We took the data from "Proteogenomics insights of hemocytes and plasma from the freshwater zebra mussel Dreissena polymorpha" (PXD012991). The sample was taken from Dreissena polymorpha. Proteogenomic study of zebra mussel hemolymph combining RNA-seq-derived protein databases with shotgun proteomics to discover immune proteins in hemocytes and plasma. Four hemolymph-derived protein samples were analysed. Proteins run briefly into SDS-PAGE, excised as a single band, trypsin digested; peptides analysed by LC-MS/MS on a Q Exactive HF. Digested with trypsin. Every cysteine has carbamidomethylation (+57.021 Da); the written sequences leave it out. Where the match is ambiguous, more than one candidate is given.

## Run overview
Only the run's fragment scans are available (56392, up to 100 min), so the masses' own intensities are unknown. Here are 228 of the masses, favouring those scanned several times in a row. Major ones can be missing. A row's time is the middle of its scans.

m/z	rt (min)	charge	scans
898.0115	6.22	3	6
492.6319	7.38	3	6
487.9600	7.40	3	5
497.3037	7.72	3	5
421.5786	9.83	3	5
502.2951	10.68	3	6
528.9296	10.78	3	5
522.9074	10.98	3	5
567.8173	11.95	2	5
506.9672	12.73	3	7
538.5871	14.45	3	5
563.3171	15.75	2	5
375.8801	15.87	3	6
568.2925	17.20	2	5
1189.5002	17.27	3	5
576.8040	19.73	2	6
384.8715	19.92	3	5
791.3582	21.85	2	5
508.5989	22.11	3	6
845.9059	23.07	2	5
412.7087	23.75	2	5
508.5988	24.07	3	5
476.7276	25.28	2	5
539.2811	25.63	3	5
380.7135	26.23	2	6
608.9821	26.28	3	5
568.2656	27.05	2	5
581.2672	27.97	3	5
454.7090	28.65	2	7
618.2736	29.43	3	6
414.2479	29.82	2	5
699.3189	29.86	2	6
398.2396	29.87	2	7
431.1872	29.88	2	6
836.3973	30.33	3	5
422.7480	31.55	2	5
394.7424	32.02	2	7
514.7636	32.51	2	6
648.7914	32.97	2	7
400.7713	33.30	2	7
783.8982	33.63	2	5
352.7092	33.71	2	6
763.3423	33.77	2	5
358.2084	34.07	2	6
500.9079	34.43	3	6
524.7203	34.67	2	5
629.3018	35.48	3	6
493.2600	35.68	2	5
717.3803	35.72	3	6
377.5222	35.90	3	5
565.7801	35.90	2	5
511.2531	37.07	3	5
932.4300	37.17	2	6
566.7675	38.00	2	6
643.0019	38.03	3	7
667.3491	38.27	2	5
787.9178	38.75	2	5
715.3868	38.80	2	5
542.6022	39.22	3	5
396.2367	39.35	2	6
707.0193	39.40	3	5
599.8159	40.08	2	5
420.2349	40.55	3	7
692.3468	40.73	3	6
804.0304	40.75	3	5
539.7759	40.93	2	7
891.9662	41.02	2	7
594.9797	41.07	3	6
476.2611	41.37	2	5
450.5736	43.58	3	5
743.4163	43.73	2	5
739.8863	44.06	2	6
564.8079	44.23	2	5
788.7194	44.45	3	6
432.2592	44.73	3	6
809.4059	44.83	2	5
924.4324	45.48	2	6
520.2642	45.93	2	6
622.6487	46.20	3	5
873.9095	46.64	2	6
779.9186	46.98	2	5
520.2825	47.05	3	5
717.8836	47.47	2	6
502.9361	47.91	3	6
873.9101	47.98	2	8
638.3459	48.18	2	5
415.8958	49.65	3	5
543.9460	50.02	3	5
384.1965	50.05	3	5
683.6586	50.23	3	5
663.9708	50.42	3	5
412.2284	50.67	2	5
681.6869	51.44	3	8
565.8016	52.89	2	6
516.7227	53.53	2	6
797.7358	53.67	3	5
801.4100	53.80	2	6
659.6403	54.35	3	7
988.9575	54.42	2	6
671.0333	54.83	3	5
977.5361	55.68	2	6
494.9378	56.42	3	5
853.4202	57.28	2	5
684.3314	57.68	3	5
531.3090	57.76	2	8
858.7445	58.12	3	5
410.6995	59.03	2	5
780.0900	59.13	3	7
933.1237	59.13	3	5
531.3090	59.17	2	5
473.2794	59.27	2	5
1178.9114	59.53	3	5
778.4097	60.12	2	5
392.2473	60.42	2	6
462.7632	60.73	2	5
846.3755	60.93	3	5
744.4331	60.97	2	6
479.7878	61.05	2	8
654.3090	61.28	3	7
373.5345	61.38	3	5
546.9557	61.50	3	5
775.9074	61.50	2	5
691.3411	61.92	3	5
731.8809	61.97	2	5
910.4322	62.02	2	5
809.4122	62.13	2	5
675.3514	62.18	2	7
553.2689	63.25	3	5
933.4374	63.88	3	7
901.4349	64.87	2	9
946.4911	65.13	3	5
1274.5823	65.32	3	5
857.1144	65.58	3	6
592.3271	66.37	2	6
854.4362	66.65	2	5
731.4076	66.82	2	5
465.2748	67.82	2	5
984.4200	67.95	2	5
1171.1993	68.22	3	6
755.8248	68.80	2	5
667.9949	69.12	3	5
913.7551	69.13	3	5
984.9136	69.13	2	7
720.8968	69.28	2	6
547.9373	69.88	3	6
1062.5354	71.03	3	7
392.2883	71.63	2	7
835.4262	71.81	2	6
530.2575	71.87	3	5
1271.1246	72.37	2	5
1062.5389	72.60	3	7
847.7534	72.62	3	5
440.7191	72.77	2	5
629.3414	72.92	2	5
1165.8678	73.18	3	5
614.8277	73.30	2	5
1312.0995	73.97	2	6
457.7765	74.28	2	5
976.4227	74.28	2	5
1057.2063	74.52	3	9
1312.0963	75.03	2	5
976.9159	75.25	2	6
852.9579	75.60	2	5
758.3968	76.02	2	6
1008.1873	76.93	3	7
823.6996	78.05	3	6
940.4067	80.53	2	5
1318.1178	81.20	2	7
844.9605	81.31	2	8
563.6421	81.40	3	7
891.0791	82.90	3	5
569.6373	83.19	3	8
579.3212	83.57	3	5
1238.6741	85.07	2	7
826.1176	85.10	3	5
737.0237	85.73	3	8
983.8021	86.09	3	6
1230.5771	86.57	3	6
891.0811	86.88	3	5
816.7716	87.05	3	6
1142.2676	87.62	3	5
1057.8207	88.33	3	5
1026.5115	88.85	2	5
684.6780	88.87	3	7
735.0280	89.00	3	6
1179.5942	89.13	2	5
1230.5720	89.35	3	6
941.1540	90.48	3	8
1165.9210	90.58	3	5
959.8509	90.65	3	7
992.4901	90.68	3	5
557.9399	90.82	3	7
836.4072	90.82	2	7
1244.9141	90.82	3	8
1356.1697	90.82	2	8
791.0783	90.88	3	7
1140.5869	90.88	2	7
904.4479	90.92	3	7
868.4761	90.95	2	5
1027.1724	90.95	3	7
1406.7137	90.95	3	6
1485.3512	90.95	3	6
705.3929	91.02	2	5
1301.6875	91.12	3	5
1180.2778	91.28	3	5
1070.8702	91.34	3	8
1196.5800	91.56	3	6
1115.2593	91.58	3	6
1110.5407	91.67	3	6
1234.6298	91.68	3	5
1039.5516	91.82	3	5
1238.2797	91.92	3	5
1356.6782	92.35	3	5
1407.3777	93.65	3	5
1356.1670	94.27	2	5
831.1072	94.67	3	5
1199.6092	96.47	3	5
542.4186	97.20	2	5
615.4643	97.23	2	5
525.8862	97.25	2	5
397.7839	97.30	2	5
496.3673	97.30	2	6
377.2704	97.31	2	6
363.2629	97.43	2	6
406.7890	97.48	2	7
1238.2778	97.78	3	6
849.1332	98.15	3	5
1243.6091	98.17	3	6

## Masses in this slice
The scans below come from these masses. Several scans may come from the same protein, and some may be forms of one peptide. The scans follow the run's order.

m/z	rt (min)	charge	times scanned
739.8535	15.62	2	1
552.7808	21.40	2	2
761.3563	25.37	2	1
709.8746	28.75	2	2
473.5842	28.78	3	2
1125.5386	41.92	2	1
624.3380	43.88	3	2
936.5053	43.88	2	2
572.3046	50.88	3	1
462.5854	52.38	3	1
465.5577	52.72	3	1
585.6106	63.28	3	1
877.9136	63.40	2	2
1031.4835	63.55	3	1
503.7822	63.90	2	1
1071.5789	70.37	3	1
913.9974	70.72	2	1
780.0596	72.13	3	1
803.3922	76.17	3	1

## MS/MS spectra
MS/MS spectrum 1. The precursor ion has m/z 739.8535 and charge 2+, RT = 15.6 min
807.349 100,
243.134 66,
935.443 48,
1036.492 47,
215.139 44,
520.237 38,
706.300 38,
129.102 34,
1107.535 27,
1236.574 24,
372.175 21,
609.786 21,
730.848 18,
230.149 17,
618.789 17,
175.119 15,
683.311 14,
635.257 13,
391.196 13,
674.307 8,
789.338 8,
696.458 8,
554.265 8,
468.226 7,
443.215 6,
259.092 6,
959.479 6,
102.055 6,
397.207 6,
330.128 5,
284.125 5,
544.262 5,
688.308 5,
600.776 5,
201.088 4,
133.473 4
Candidate: LEEATKTADESER (confidence 0.99)
From: Tropomyosin (DPMN_114642, A0A9D4QRY0)
What each peak is:
807.349  y7
243.134  b2
935.443  y8
1036.492  y9
215.139  a2
520.237  y4
706.300  y6
1107.535  y10
1236.574  y11
372.175  b3
609.786  y11-18^2+
730.848  precursor-18^2+
230.149  internal TK
618.789  y11^2+
175.119  y1
683.311  y12^2+
635.257  y5
391.196  y3
674.307  y12-18^2+
789.338  y7-18
554.265  y10^2+
468.226  y8^2+
443.215  b4
259.092  internal EE
959.479  b9
102.055  immonium E
330.128  internal EEA
544.262  b5
201.088  internal EA

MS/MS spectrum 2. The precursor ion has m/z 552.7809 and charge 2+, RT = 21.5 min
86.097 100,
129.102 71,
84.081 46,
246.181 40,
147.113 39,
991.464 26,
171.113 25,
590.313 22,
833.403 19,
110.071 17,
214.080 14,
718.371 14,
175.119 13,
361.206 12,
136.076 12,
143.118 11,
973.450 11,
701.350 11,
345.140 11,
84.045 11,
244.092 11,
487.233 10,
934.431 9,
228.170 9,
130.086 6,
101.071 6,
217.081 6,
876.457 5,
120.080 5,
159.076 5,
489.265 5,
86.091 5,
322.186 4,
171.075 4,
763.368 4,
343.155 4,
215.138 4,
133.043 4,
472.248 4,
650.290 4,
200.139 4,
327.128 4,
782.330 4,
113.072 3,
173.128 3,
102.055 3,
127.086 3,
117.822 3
Candidate: LGTDQTQDVK (confidence 0.99)
From: Prolyl endopeptidase (DPMN_021458, A0A9D4S9Z4)
What each peak is:
86.097  immonium L/I
129.102  y1-18
84.081  immonium K-17
246.181  y2
147.113  y1
991.464  y9
171.113  b2
590.313  y5
833.403  y7
718.371  y6
361.206  y3
143.118  a2
973.450  y9-18
701.350  y6-17
345.140  internal TDQ
84.045  immonium Q-17
244.092  internal DQ
487.233  y9-18^2+
228.170  y2-18
130.086  y1-17
101.071  immonium Q
217.081  internal TD
159.076  internal GT
489.265  y4
327.128  internal TDQ-18

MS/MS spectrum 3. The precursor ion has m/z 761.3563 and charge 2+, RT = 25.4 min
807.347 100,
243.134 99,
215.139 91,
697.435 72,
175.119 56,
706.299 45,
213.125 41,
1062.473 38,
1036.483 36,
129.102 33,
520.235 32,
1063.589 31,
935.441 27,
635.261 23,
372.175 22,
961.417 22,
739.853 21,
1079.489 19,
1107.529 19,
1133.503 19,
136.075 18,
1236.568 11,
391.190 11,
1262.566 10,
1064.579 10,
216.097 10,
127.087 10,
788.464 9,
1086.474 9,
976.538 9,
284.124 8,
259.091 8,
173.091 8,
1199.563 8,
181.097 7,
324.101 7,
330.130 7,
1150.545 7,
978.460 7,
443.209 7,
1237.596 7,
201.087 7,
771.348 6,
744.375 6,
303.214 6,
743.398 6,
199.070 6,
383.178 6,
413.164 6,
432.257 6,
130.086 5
Relative to scan 1, this peptide measures about 43.01 Da heavier. Recurring here: that scan's b3, b4, y1, y3, y4, y5, y6 and y7. Moved by the same mass: that scan's y8 to 978.460, y9 to 1079.489, y10 to 1150.545.
Candidate: LEEATK[Carbamyl]TADESER (confidence 0.85)
From: Tropomyosin (DPMN_114642, A0A9D4QRY0)
What each peak is:
807.347  y7
243.134  b2
215.139  a2
175.119  y1
706.299  y6
1062.473  y9-17
520.235  y4
635.261  y5
372.175  b3
961.417  y8-17
1079.489  y9
1133.503  y10-17
391.190  y3
259.091  internal EE
173.091  internal AT
330.130  internal EEA
1150.545  y10
978.460  y8
443.209  b4
201.087  internal EA

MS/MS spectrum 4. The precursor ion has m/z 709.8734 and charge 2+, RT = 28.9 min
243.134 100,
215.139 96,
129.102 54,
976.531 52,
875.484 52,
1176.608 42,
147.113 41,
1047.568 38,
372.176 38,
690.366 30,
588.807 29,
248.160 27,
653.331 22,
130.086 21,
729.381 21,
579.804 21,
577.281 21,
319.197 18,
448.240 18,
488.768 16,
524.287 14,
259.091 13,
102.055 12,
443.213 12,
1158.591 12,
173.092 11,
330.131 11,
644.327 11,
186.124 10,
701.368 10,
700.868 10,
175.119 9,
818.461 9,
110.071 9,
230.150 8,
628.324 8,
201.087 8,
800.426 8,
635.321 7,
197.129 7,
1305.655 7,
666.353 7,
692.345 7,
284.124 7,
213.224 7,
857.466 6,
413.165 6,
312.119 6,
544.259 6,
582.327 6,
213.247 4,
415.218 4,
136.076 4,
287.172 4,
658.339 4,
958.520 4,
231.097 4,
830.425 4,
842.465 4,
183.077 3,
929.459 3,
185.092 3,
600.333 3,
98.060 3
Candidate: LEEATGKLEEATK (confidence 0.99)
From: Tropomyosin (DPMN_114642, A0A9D4QRY0)
What each peak is:
243.134  b2
215.139  a2
129.102  y1-18
976.531  y9
875.484  y8
1176.608  y11
147.113  y1
1047.568  y10
372.176  b3
690.366  y6
588.807  y11^2+
248.160  y2
653.331  y12^2+
130.086  y1-17
729.381  b7
579.804  y11-18^2+
577.281  y5
319.197  y3
448.240  y4
488.768  y9^2+
524.287  y10^2+
259.091  internal EE
102.055  immonium E
443.213  b4
1158.591  y11-18
173.092  internal AT
330.131  internal EEA
644.327  y12-18^2+
186.124  internal GK
701.368  precursor-18^2+ isotope
700.868  precursor-18^2+
818.461  y7
230.150  y2-18
201.087  internal EA
1305.655  y12
857.466  y8-18
312.119  internal EEA-18
544.259  b5
415.218  a4
287.172  internal TGK
958.520  y9-18
231.097  internal EE-28
842.465  b8
183.077  internal EA-18

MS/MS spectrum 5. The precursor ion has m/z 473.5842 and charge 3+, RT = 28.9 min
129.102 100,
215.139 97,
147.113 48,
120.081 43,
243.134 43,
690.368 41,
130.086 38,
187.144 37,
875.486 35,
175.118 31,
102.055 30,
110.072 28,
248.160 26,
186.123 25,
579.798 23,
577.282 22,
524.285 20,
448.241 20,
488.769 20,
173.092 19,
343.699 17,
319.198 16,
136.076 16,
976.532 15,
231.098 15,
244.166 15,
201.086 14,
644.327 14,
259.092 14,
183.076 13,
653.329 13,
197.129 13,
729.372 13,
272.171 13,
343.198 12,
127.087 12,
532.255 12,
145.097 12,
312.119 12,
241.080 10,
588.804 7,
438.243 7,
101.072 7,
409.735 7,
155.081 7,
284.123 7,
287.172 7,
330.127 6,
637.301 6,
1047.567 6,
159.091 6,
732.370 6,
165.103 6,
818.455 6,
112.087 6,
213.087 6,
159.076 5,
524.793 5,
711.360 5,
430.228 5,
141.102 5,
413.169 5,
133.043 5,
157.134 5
The same neutral mass as scan 4, at another charge and at about the same time. The peaks in common include scan 4's y7, y8, y9, y9^2+, y10, y10^2+, y11^2+ and y12^2+.
Candidate: LEEATGKLEEATK (confidence 0.99)
From: Tropomyosin (DPMN_114642, A0A9D4QRY0)
What each peak is:
129.102  y1-18
215.139  a2
147.113  y1
243.134  b2
690.368  y6
130.086  y1-17
875.486  y8
102.055  immonium E
248.160  y2
186.123  internal GK
579.798  y11-18^2+
577.282  y5
524.285  y10^2+
448.241  y4
488.769  y9^2+
173.092  internal AT
319.198  y3
976.532  y9
231.098  internal EE-28
201.086  internal EA
644.327  y12-18^2+
259.092  internal EE
183.076  internal EA-18
653.329  y12^2+
729.372  b7
145.097  internal AT-28
312.119  internal EEA-18
241.080  internal EE-18
588.804  y11^2+
438.243  y8^2+
409.735  y7^2+
155.081  internal AT-18
287.172  internal TGK
330.127  internal EEA
1047.567  y10
818.455  y7
159.076  internal TG
711.360  b7-18
430.228  y4-18

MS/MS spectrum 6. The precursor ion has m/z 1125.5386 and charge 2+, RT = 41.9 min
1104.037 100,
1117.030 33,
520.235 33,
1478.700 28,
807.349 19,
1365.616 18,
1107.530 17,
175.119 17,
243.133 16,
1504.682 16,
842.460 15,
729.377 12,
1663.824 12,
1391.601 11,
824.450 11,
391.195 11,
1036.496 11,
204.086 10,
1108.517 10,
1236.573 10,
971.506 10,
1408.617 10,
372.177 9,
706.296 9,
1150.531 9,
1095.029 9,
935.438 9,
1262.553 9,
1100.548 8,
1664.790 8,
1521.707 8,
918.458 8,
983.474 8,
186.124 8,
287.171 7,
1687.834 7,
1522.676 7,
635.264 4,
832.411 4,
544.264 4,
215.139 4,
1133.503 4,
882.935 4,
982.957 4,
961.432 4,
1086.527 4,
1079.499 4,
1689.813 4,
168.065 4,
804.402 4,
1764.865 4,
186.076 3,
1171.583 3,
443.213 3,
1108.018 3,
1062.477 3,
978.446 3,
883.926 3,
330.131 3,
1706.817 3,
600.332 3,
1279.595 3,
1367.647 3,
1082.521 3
Against scan 3, this peptide measures about 728.36 Da heavier. The peaks in common include that scan's y3, y4, y5, y6, y7, y8, y9 and y10.
Candidate: LEEATGKLEEATK[Carbamyl]TADESER (confidence 0.90)
From: Tropomyosin (DPMN_114642, A0A9D4QRY0)
What each peak is:
1117.030  precursor-17^2+
520.235  y4
807.349  y7
175.119  y1
243.133  b2
1504.682  y13-17
842.460  b8
729.377  b7
1391.601  y12-17
824.450  b8-18
391.195  y3
971.506  b9
1408.617  y12
372.177  b3
706.296  y6
1150.531  y10
1262.553  y11-17
1100.548  b10
1521.707  y13
186.124  internal GK
287.171  internal TGK
635.264  y5
544.264  b5
215.139  a2
1133.503  y10-17
961.432  y8-17
1079.499  y9
1689.813  y15-17
1171.583  b11
443.213  b4
1062.477  y9-17
978.446  y8
330.131  internal EEA
1706.817  y15
1082.521  b10-18

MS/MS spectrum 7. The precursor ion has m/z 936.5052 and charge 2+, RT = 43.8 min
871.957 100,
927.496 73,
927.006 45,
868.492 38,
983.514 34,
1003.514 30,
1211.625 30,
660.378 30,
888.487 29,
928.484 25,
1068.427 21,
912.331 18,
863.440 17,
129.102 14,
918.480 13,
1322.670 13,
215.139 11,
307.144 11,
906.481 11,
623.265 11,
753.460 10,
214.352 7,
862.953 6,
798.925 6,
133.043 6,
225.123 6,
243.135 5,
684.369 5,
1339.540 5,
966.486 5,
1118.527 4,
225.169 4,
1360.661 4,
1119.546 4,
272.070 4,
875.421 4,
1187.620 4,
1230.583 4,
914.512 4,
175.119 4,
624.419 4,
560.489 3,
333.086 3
Candidate: RIQLLEDDLDRTQQK via the M+1 peak (confidence 0.99)
From: Tropomyosin (DPMN_114642, A0A9D4QRY0)
What each peak is:
927.496  precursor-17^2+
927.006  precursor-18^2+
868.492  b7
983.514  b8
1003.514  y8
1211.625  b10
660.378  y5
888.487  y7
129.102  y1-18
215.139  internal LE-28
753.460  b6
862.953  b14^2+
798.925  b13^2+
225.123  internal LE-18
243.135  internal LE
684.369  b11^2+
966.486  b8-17
1118.527  y9
1360.661  y11
624.419  b5

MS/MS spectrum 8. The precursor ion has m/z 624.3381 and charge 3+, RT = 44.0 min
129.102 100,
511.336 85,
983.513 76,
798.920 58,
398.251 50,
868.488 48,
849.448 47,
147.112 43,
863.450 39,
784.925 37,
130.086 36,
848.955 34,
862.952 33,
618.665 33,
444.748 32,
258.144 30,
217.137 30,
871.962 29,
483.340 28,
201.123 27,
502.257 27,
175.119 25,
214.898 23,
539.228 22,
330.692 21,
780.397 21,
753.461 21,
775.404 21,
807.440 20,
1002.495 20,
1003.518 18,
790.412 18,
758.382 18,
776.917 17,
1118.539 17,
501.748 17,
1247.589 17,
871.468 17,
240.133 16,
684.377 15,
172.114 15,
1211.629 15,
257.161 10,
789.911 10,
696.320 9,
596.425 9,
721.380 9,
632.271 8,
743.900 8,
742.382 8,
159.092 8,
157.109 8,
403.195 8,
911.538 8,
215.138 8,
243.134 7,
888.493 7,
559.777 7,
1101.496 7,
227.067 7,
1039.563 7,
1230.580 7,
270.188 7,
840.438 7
Candidate: RIQLLEDDLDRTQQK (confidence 0.99)
From: Tropomyosin (DPMN_114642, A0A9D4QRY0)
What each peak is:
129.102  y1-18
511.336  b4
983.513  b8
798.920  b13^2+
398.251  b3
868.488  b7
849.448  y14-17^2+
147.112  y1
863.450  b14^2+ isotope
130.086  y1-17
848.955  y14-18^2+
862.952  b14^2+
618.665  precursor-17^3+
444.748  y7^2+
258.144  y2-17
483.340  a4
502.257  y8^2+
330.692  y5^2+
753.461  b6
775.404  y6
1003.518  y8
790.412  b13-17^2+
758.382  y6-17
1118.539  y9
1247.589  y10
871.468  y7-17
684.377  b11^2+
1211.629  b10
257.161  y2-18
789.911  b13-18^2+
215.138  internal LE-28
243.134  internal LE
888.493  y7
559.777  y9^2+
270.188  b2

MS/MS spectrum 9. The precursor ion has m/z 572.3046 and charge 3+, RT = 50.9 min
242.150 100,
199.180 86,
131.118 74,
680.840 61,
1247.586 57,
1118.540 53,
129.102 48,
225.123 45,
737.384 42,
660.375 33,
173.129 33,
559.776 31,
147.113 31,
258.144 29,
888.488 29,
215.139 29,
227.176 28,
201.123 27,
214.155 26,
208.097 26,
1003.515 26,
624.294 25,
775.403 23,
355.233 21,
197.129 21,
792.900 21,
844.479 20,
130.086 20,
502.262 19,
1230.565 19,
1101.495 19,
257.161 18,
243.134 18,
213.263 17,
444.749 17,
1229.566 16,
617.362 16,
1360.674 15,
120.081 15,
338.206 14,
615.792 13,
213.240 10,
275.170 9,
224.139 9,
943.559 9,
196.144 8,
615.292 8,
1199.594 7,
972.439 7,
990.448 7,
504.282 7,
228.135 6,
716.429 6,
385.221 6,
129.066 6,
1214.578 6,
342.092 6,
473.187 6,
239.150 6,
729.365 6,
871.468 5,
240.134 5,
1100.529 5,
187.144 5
Relative to scan 8, the neutral mass is about 156.10 Da lighter. Shared peaks include that scan's y6, y7, y7^2+, y8, y8^2+, y9, y9^2+ and y10. Shifted by that mass: that scan's b3 to 242.150 (b2 here), b4 to 355.233 (b3 here).
Candidate: IQLLEDDLDRTQQK (confidence 0.99)
From: Tropomyosin (DPMN_114642, A0A9D4QRY0)
What each peak is:
242.150  b2
199.180  internal LL-28
680.840  y11^2+
1247.586  y10
1118.540  y9
129.102  y1-18
225.123  b2-17
737.384  y12^2+
660.375  y5
559.776  y9^2+
147.113  y1
258.144  y2-17
888.488  y7
215.139  internal LE-28
227.176  internal LL
214.155  a2
1003.515  y8
624.294  y10^2+
775.403  y6
355.233  b3
792.900  y13-17^2+
130.086  y1-17
502.262  y8^2+
1230.565  y10-17
257.161  y2-18
243.134  internal LE
444.749  y7^2+
1229.566  y10-18
1360.674  y11
338.206  b3-17
615.792  y10-17^2+
275.170  y2
224.139  b2-18
615.292  y10-18^2+
504.282  y4
385.221  y3-18
473.187  internal LEDD
871.468  y7-17
1100.529  y9-18

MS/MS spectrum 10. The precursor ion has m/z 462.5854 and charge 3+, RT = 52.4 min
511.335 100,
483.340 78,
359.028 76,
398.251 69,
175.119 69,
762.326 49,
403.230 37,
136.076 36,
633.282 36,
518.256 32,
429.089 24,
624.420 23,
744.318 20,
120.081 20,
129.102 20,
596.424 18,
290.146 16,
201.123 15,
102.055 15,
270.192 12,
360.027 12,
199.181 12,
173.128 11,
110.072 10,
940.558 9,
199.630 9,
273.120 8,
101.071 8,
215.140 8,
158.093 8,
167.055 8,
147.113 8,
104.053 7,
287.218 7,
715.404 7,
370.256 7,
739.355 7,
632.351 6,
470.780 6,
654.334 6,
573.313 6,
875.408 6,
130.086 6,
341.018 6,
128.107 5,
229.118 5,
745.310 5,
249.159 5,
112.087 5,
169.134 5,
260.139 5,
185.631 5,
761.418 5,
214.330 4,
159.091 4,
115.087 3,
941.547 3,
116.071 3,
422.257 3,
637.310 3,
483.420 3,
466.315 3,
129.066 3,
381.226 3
Compared with scan 8, this peptide measures about 485.26 Da lighter. The peaks in common include scan 8's b2, b3 and b4. Shifted by that mass: that scan's y6 to 290.146 (y2 here), y7 to 403.230 (y3 here), y8 to 518.256 (y4 here), y9 to 633.282 (y5 here), y10 to 762.326 (y6 here).
Candidate: RIQLLEDDLDR (confidence 0.99)
From: Tropomyosin (DPMN_114642, A0A9D4QRY0)
What each peak is:
511.335  b4
483.340  a4
398.251  b3
175.119  y1
762.326  y6
403.230  y3
633.282  y5
518.256  y4
624.420  b5
744.318  y6-18
596.424  a5
290.146  y2
201.123  internal DL-28
102.055  immonium E
270.192  b2
199.630  b3^2+
273.120  y2-17
101.071  immonium Q
158.093  y1-17
370.256  a3
875.408  y7
229.118  internal DL
112.087  immonium R-17
381.226  b3-17

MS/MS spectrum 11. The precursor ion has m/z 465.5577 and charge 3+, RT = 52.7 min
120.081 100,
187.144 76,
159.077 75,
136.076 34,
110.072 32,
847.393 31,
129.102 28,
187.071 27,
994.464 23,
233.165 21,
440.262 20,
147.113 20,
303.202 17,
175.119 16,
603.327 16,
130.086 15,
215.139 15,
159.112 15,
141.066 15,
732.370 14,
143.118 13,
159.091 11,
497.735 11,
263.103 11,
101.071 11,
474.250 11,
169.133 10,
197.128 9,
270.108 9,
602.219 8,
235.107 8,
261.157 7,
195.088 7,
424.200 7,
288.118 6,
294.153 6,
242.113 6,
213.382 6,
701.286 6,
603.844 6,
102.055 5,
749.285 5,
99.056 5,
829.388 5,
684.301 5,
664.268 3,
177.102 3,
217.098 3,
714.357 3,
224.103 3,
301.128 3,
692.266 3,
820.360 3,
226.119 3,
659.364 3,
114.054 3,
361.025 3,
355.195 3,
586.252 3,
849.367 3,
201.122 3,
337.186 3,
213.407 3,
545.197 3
Candidate: DATLFDEYHGVK (confidence 0.99)
From: Prolyl endopeptidase (DPMN_021458, A0A9D4S9Z4)
What each peak is:
120.081  immonium F
187.144  internal TL-28
159.077  a2
136.076  immonium Y
110.072  immonium H
847.393  y7
129.102  y1-18
187.071  b2
994.464  y8
233.165  internal LF-28
440.262  y4
147.113  y1
303.202  y3
603.327  y5
130.086  y1-17
215.139  internal TL
732.370  y6
497.735  y8^2+
263.103  internal FD
197.128  internal TL-18
270.108  b3-18
235.107  internal FD-28
261.157  internal LF
195.088  internal HG
424.200  y7^2+
288.118  b3
102.055  immonium E
829.388  y7-18
714.357  y6-18
301.128  internal YH
545.197  internal DEYH

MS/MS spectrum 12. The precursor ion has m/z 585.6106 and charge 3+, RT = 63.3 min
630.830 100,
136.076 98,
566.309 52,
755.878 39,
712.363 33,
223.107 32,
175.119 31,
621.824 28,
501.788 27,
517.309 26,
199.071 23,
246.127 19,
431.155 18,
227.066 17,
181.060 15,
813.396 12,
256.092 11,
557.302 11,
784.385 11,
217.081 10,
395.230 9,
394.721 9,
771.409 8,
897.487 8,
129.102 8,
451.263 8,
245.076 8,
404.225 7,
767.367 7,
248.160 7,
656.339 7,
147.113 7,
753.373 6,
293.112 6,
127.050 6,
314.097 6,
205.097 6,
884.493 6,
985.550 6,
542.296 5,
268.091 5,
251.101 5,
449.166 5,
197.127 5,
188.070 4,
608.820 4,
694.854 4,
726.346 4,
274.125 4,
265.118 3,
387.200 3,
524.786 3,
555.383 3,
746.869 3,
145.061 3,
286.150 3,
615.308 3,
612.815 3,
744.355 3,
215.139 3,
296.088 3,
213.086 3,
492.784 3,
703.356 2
Candidate: EDSYEETIRDLTQR (confidence 0.99)
From: Tropomyosin (DPMN_114642, A0A9D4QRY0)
What each peak is:
630.830  y10^2+
136.076  immonium Y
566.309  y9^2+
755.878  y12^2+
712.363  y11^2+
223.107  internal SY-28
175.119  y1
621.824  y10-18^2+
501.788  y8^2+
517.309  y4
227.066  b2-18
813.396  y13^2+
557.302  y9-18^2+
217.081  a2
394.721  y6^2+
771.409  y6-17
451.263  y7^2+
245.076  b2
404.225  y3
293.112  internal YE
314.097  b3-18
884.493  y7-17
985.550  y8-17
251.101  internal SY
197.127  internal TI-18
265.118  internal YE-28
387.200  y3-17
746.869  y12-18^2+
286.150  y2-17
615.308  y5-17
215.139  internal TI
492.784  y8-18^2+
703.356  y11-18^2+
Likely also present: GSELQNFFTK/2 at m/z 585.79, with b2 145.061, y1 147.113, y2 248.160, y3 395.230, y4 542.296, y5 656.339, y7 897.487

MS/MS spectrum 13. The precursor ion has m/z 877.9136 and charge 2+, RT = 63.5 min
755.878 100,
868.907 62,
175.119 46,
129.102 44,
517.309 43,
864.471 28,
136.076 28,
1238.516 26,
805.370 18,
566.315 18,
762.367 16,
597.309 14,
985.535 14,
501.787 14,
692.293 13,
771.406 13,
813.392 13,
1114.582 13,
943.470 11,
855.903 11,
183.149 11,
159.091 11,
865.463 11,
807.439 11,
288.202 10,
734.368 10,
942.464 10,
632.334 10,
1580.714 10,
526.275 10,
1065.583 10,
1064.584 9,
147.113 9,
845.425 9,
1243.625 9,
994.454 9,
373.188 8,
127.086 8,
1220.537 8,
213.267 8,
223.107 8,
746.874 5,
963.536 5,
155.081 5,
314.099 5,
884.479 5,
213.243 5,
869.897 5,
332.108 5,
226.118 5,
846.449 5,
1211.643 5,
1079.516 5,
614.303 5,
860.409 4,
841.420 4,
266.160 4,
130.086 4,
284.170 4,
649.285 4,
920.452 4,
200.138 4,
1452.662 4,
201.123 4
The same neutral mass as scan 12, in a different charge state and at about the same time. Shared peaks include scan 12's y1, y4, y8^2+, y9^2+, y12^2+ and y13^2+.
Candidate: EDSYEETIRDLTQR (confidence 0.99)
From: Tropomyosin (DPMN_114642, A0A9D4QRY0)
What each peak is:
755.878  y12^2+
868.907  precursor-18^2+
175.119  y1
517.309  y4
136.076  immonium Y
1238.516  b10
566.315  y9^2+
985.535  y8-17
501.787  y8^2+
771.406  y6-17
813.392  y13^2+
1114.582  y9-17
632.334  y5
1580.714  b13
1243.625  y10-17
746.874  y12-18^2+
314.099  b3-18
332.108  b3
1452.662  b12

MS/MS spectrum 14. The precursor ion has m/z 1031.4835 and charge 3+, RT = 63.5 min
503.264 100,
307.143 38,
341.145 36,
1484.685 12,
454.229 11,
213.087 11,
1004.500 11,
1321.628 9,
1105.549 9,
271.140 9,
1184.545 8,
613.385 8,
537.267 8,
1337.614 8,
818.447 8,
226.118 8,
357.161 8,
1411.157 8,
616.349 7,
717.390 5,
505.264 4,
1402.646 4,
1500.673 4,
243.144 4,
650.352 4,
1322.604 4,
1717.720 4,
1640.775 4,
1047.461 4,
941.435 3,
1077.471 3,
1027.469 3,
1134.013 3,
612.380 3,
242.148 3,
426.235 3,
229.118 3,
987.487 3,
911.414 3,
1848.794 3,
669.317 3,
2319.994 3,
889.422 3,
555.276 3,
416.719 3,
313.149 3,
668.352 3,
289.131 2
Candidate: no peptide assigned

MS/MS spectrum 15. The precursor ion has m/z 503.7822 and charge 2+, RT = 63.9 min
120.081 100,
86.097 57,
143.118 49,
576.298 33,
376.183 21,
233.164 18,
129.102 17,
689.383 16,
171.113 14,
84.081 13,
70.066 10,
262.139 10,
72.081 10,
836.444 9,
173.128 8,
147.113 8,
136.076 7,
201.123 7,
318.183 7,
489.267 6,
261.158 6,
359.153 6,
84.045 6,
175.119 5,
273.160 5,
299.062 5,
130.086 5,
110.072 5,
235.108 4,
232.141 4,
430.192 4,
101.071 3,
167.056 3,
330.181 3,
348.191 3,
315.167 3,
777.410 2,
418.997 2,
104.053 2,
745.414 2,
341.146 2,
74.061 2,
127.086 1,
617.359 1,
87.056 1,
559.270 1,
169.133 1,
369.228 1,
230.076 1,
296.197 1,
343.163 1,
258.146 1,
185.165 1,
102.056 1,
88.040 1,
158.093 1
Candidate: LGLAYVQDK (confidence 0.95)
From: Uncharacterized protein (DPMN_120531, A0A9D4GP54)
What each peak is:
86.097  immonium L/I
143.118  a2
129.102  y1-18
171.113  b2
84.081  immonium K-17
262.139  y2
72.081  immonium V
836.444  y7
147.113  y1
136.076  immonium Y
489.267  y4
84.045  immonium Q-17
130.086  y1-17
101.071  immonium Q
348.191  internal LAY
745.414  b7
617.359  b6
343.163  internal VQD
88.040  immonium D

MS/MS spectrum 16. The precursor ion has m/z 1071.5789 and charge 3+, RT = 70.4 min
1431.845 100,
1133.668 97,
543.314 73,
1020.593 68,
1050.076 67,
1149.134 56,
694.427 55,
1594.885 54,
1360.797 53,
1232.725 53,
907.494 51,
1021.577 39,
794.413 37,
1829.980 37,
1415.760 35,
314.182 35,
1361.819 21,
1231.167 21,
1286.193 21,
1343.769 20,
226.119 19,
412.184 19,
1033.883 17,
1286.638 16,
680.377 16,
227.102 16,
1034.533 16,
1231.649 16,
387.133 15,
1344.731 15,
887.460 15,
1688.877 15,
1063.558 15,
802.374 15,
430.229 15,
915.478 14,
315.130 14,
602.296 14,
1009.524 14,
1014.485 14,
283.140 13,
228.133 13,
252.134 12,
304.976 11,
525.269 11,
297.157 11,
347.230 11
Candidate: LPQGEVQYPATLLLTGDHDDRVVPLHSLK via the M+1 peak (confidence 0.85); else LPQGEVQ[Deamidated]YPATLLLTGDHDDRVVPLHSLK (confidence 0.05)
From: Prolyl endopeptidase (DPMN_021458, A0A9D4S9Z4)
What each peak is, taking the likeliest candidate:
1149.134  y21^2+
694.427  y6
794.413  y14^2+
1415.760  y12
1286.193  y23-17^2+
1688.877  y15
525.269  b5
347.230  y3

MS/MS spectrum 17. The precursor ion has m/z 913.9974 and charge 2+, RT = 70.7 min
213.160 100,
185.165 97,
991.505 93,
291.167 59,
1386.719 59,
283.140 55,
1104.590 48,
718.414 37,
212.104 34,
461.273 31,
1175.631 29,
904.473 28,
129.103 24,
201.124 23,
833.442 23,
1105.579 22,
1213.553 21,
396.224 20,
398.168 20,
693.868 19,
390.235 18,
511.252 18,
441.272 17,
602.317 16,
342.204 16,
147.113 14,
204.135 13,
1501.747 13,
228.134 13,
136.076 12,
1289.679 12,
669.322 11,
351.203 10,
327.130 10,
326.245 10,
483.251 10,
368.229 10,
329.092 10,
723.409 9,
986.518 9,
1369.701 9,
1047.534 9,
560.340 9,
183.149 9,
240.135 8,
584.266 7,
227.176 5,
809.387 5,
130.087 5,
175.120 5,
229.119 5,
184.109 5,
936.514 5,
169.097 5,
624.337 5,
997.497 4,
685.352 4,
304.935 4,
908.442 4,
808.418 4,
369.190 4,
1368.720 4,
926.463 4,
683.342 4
Candidate: VLLDPNALSADGTVAVSGK (confidence 0.99)
From: Prolyl endopeptidase (DPMN_021458, A0A9D4S9Z4)
What each peak is:
213.160  b2
185.165  a2
991.505  y11
291.167  y3
1386.719  y15
283.140  internal PNA
1104.590  y12
718.414  y8
212.104  internal PN
461.273  y5
1175.631  y13
904.473  y10
129.103  y1-18
201.124  internal LS
833.442  y9
396.224  internal PNAL
398.168  internal DPNA
693.868  y15^2+
390.235  y4
441.272  b4
342.204  internal LLD
147.113  y1
204.135  y2
1501.747  y16
1289.679  y14
327.130  internal DPN
326.245  b3
723.409  b7
1369.701  y15-17
560.340  y6
227.176  internal LL
130.087  y1-17
229.119  internal LD
184.109  internal PN-28
685.352  y15-17^2+
1368.720  y15-18

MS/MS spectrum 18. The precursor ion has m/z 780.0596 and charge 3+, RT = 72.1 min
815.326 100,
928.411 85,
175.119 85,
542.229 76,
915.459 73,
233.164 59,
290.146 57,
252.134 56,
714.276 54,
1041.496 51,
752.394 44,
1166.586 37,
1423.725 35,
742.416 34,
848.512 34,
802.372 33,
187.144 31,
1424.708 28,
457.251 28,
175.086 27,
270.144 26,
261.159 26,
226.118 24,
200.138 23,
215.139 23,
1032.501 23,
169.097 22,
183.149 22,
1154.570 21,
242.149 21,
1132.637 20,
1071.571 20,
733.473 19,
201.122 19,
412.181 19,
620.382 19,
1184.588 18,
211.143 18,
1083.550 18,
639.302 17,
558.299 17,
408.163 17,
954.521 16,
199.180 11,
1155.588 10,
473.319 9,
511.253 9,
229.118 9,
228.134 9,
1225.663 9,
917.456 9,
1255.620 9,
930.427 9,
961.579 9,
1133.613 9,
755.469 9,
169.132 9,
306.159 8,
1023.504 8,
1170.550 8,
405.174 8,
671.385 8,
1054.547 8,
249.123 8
Candidate: LPQGEVQYPATLLLTGDHDDR (confidence 0.99)
From: Prolyl endopeptidase (DPMN_021458, A0A9D4S9Z4)
What each peak is:
815.326  y7
928.411  y8
175.119  y1
542.229  y4
915.459  b8
290.146  y2
252.134  internal PAT-18
714.276  y6
1041.496  y9
752.394  b7
1166.586  b11-18
1423.725  y13
187.144  internal TL-28
270.144  internal PAT
226.118  internal PQ
200.138  internal VQ-28
215.139  internal TL
169.097  internal PA
183.149  a2
1154.570  y10
201.122  internal EV-28
412.181  internal PQGE
1184.588  b11
211.143  b2
1083.550  b10
408.163  y7^2+
511.253  internal PQGEV
229.118  internal EV
228.134  internal VQ
1255.620  y11
1023.504  y9-18
405.174  y3

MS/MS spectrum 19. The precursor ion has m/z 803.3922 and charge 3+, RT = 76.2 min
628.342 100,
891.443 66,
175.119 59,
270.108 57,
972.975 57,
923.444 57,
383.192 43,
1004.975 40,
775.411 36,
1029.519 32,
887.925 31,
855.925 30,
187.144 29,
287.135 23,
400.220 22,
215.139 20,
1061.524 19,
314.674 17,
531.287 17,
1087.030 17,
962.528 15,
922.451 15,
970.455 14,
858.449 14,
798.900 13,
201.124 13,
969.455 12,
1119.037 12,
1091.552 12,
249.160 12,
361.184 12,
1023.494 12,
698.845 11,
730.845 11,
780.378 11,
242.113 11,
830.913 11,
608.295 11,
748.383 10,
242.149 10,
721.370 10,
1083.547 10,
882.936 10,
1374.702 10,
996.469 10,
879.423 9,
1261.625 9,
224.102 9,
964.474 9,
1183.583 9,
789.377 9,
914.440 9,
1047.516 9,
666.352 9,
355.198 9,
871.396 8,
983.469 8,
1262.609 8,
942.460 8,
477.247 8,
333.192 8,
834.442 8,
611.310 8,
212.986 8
Candidate: unidentified

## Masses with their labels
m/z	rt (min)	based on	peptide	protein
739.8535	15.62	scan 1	LEEATKTADESER	Tropomyosin (A0A9D4QRY0)
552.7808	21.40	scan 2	LGTDQTQDVK	Prolyl endopeptidase (A0A9D4S9Z4)
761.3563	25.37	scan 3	LEEATK[Carbamyl]TADESER	Tropomyosin (A0A9D4QRY0)
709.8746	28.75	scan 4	LEEATGKLEEATK	Tropomyosin (A0A9D4QRY0)
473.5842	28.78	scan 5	LEEATGKLEEATK	Tropomyosin (A0A9D4QRY0)
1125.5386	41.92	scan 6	LEEATGKLEEATK[Carbamyl]TADESER	Tropomyosin (A0A9D4QRY0)
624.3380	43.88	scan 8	RIQLLEDDLDRTQQK	Tropomyosin (A0A9D4QRY0)
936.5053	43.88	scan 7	RIQLLEDDLDRTQQK via the M+1 peak	Tropomyosin (A0A9D4QRY0)
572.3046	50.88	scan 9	IQLLEDDLDRTQQK	Tropomyosin (A0A9D4QRY0)
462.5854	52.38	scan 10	RIQLLEDDLDR	Tropomyosin (A0A9D4QRY0)
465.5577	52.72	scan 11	DATLFDEYHGVK	Prolyl endopeptidase (A0A9D4S9Z4)
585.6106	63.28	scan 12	EDSYEETIRDLTQR	Tropomyosin (A0A9D4QRY0)
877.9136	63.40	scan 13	EDSYEETIRDLTQR	Tropomyosin (A0A9D4QRY0)
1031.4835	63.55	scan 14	unknown	-
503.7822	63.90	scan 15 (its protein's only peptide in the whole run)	LGLAYVQDK	Uncharacterized protein (A0A9D4GP54) (rests on one peptide)
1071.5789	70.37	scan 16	LPQGEVQYPATLLLTGDHDDRVVPLHSLK via the M+1 peak	Prolyl endopeptidase (A0A9D4S9Z4)
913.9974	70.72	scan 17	VLLDPNALSADGTVAVSGK	Prolyl endopeptidase (A0A9D4S9Z4)
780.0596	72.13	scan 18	LPQGEVQYPATLLLTGDHDDR	Prolyl endopeptidase (A0A9D4S9Z4)
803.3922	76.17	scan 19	unknown	-

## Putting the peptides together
- Scans 1, 3, 4, 5, 6, 7, 8, 9, 10, 12 and 13: 7 peptides of Tropomyosin (DPMN_114642, A0A9D4QRY0). These scans cover residues 91-125 and 218-231 of its 284 residues.
- Scans 2, 11, 16, 17 and 18: 5 peptides of Prolyl endopeptidase (DPMN_021458, A0A9D4S9Z4). These scans cover residues 7-18, 107-125, 210-219 and 617-645 of its 704 residues.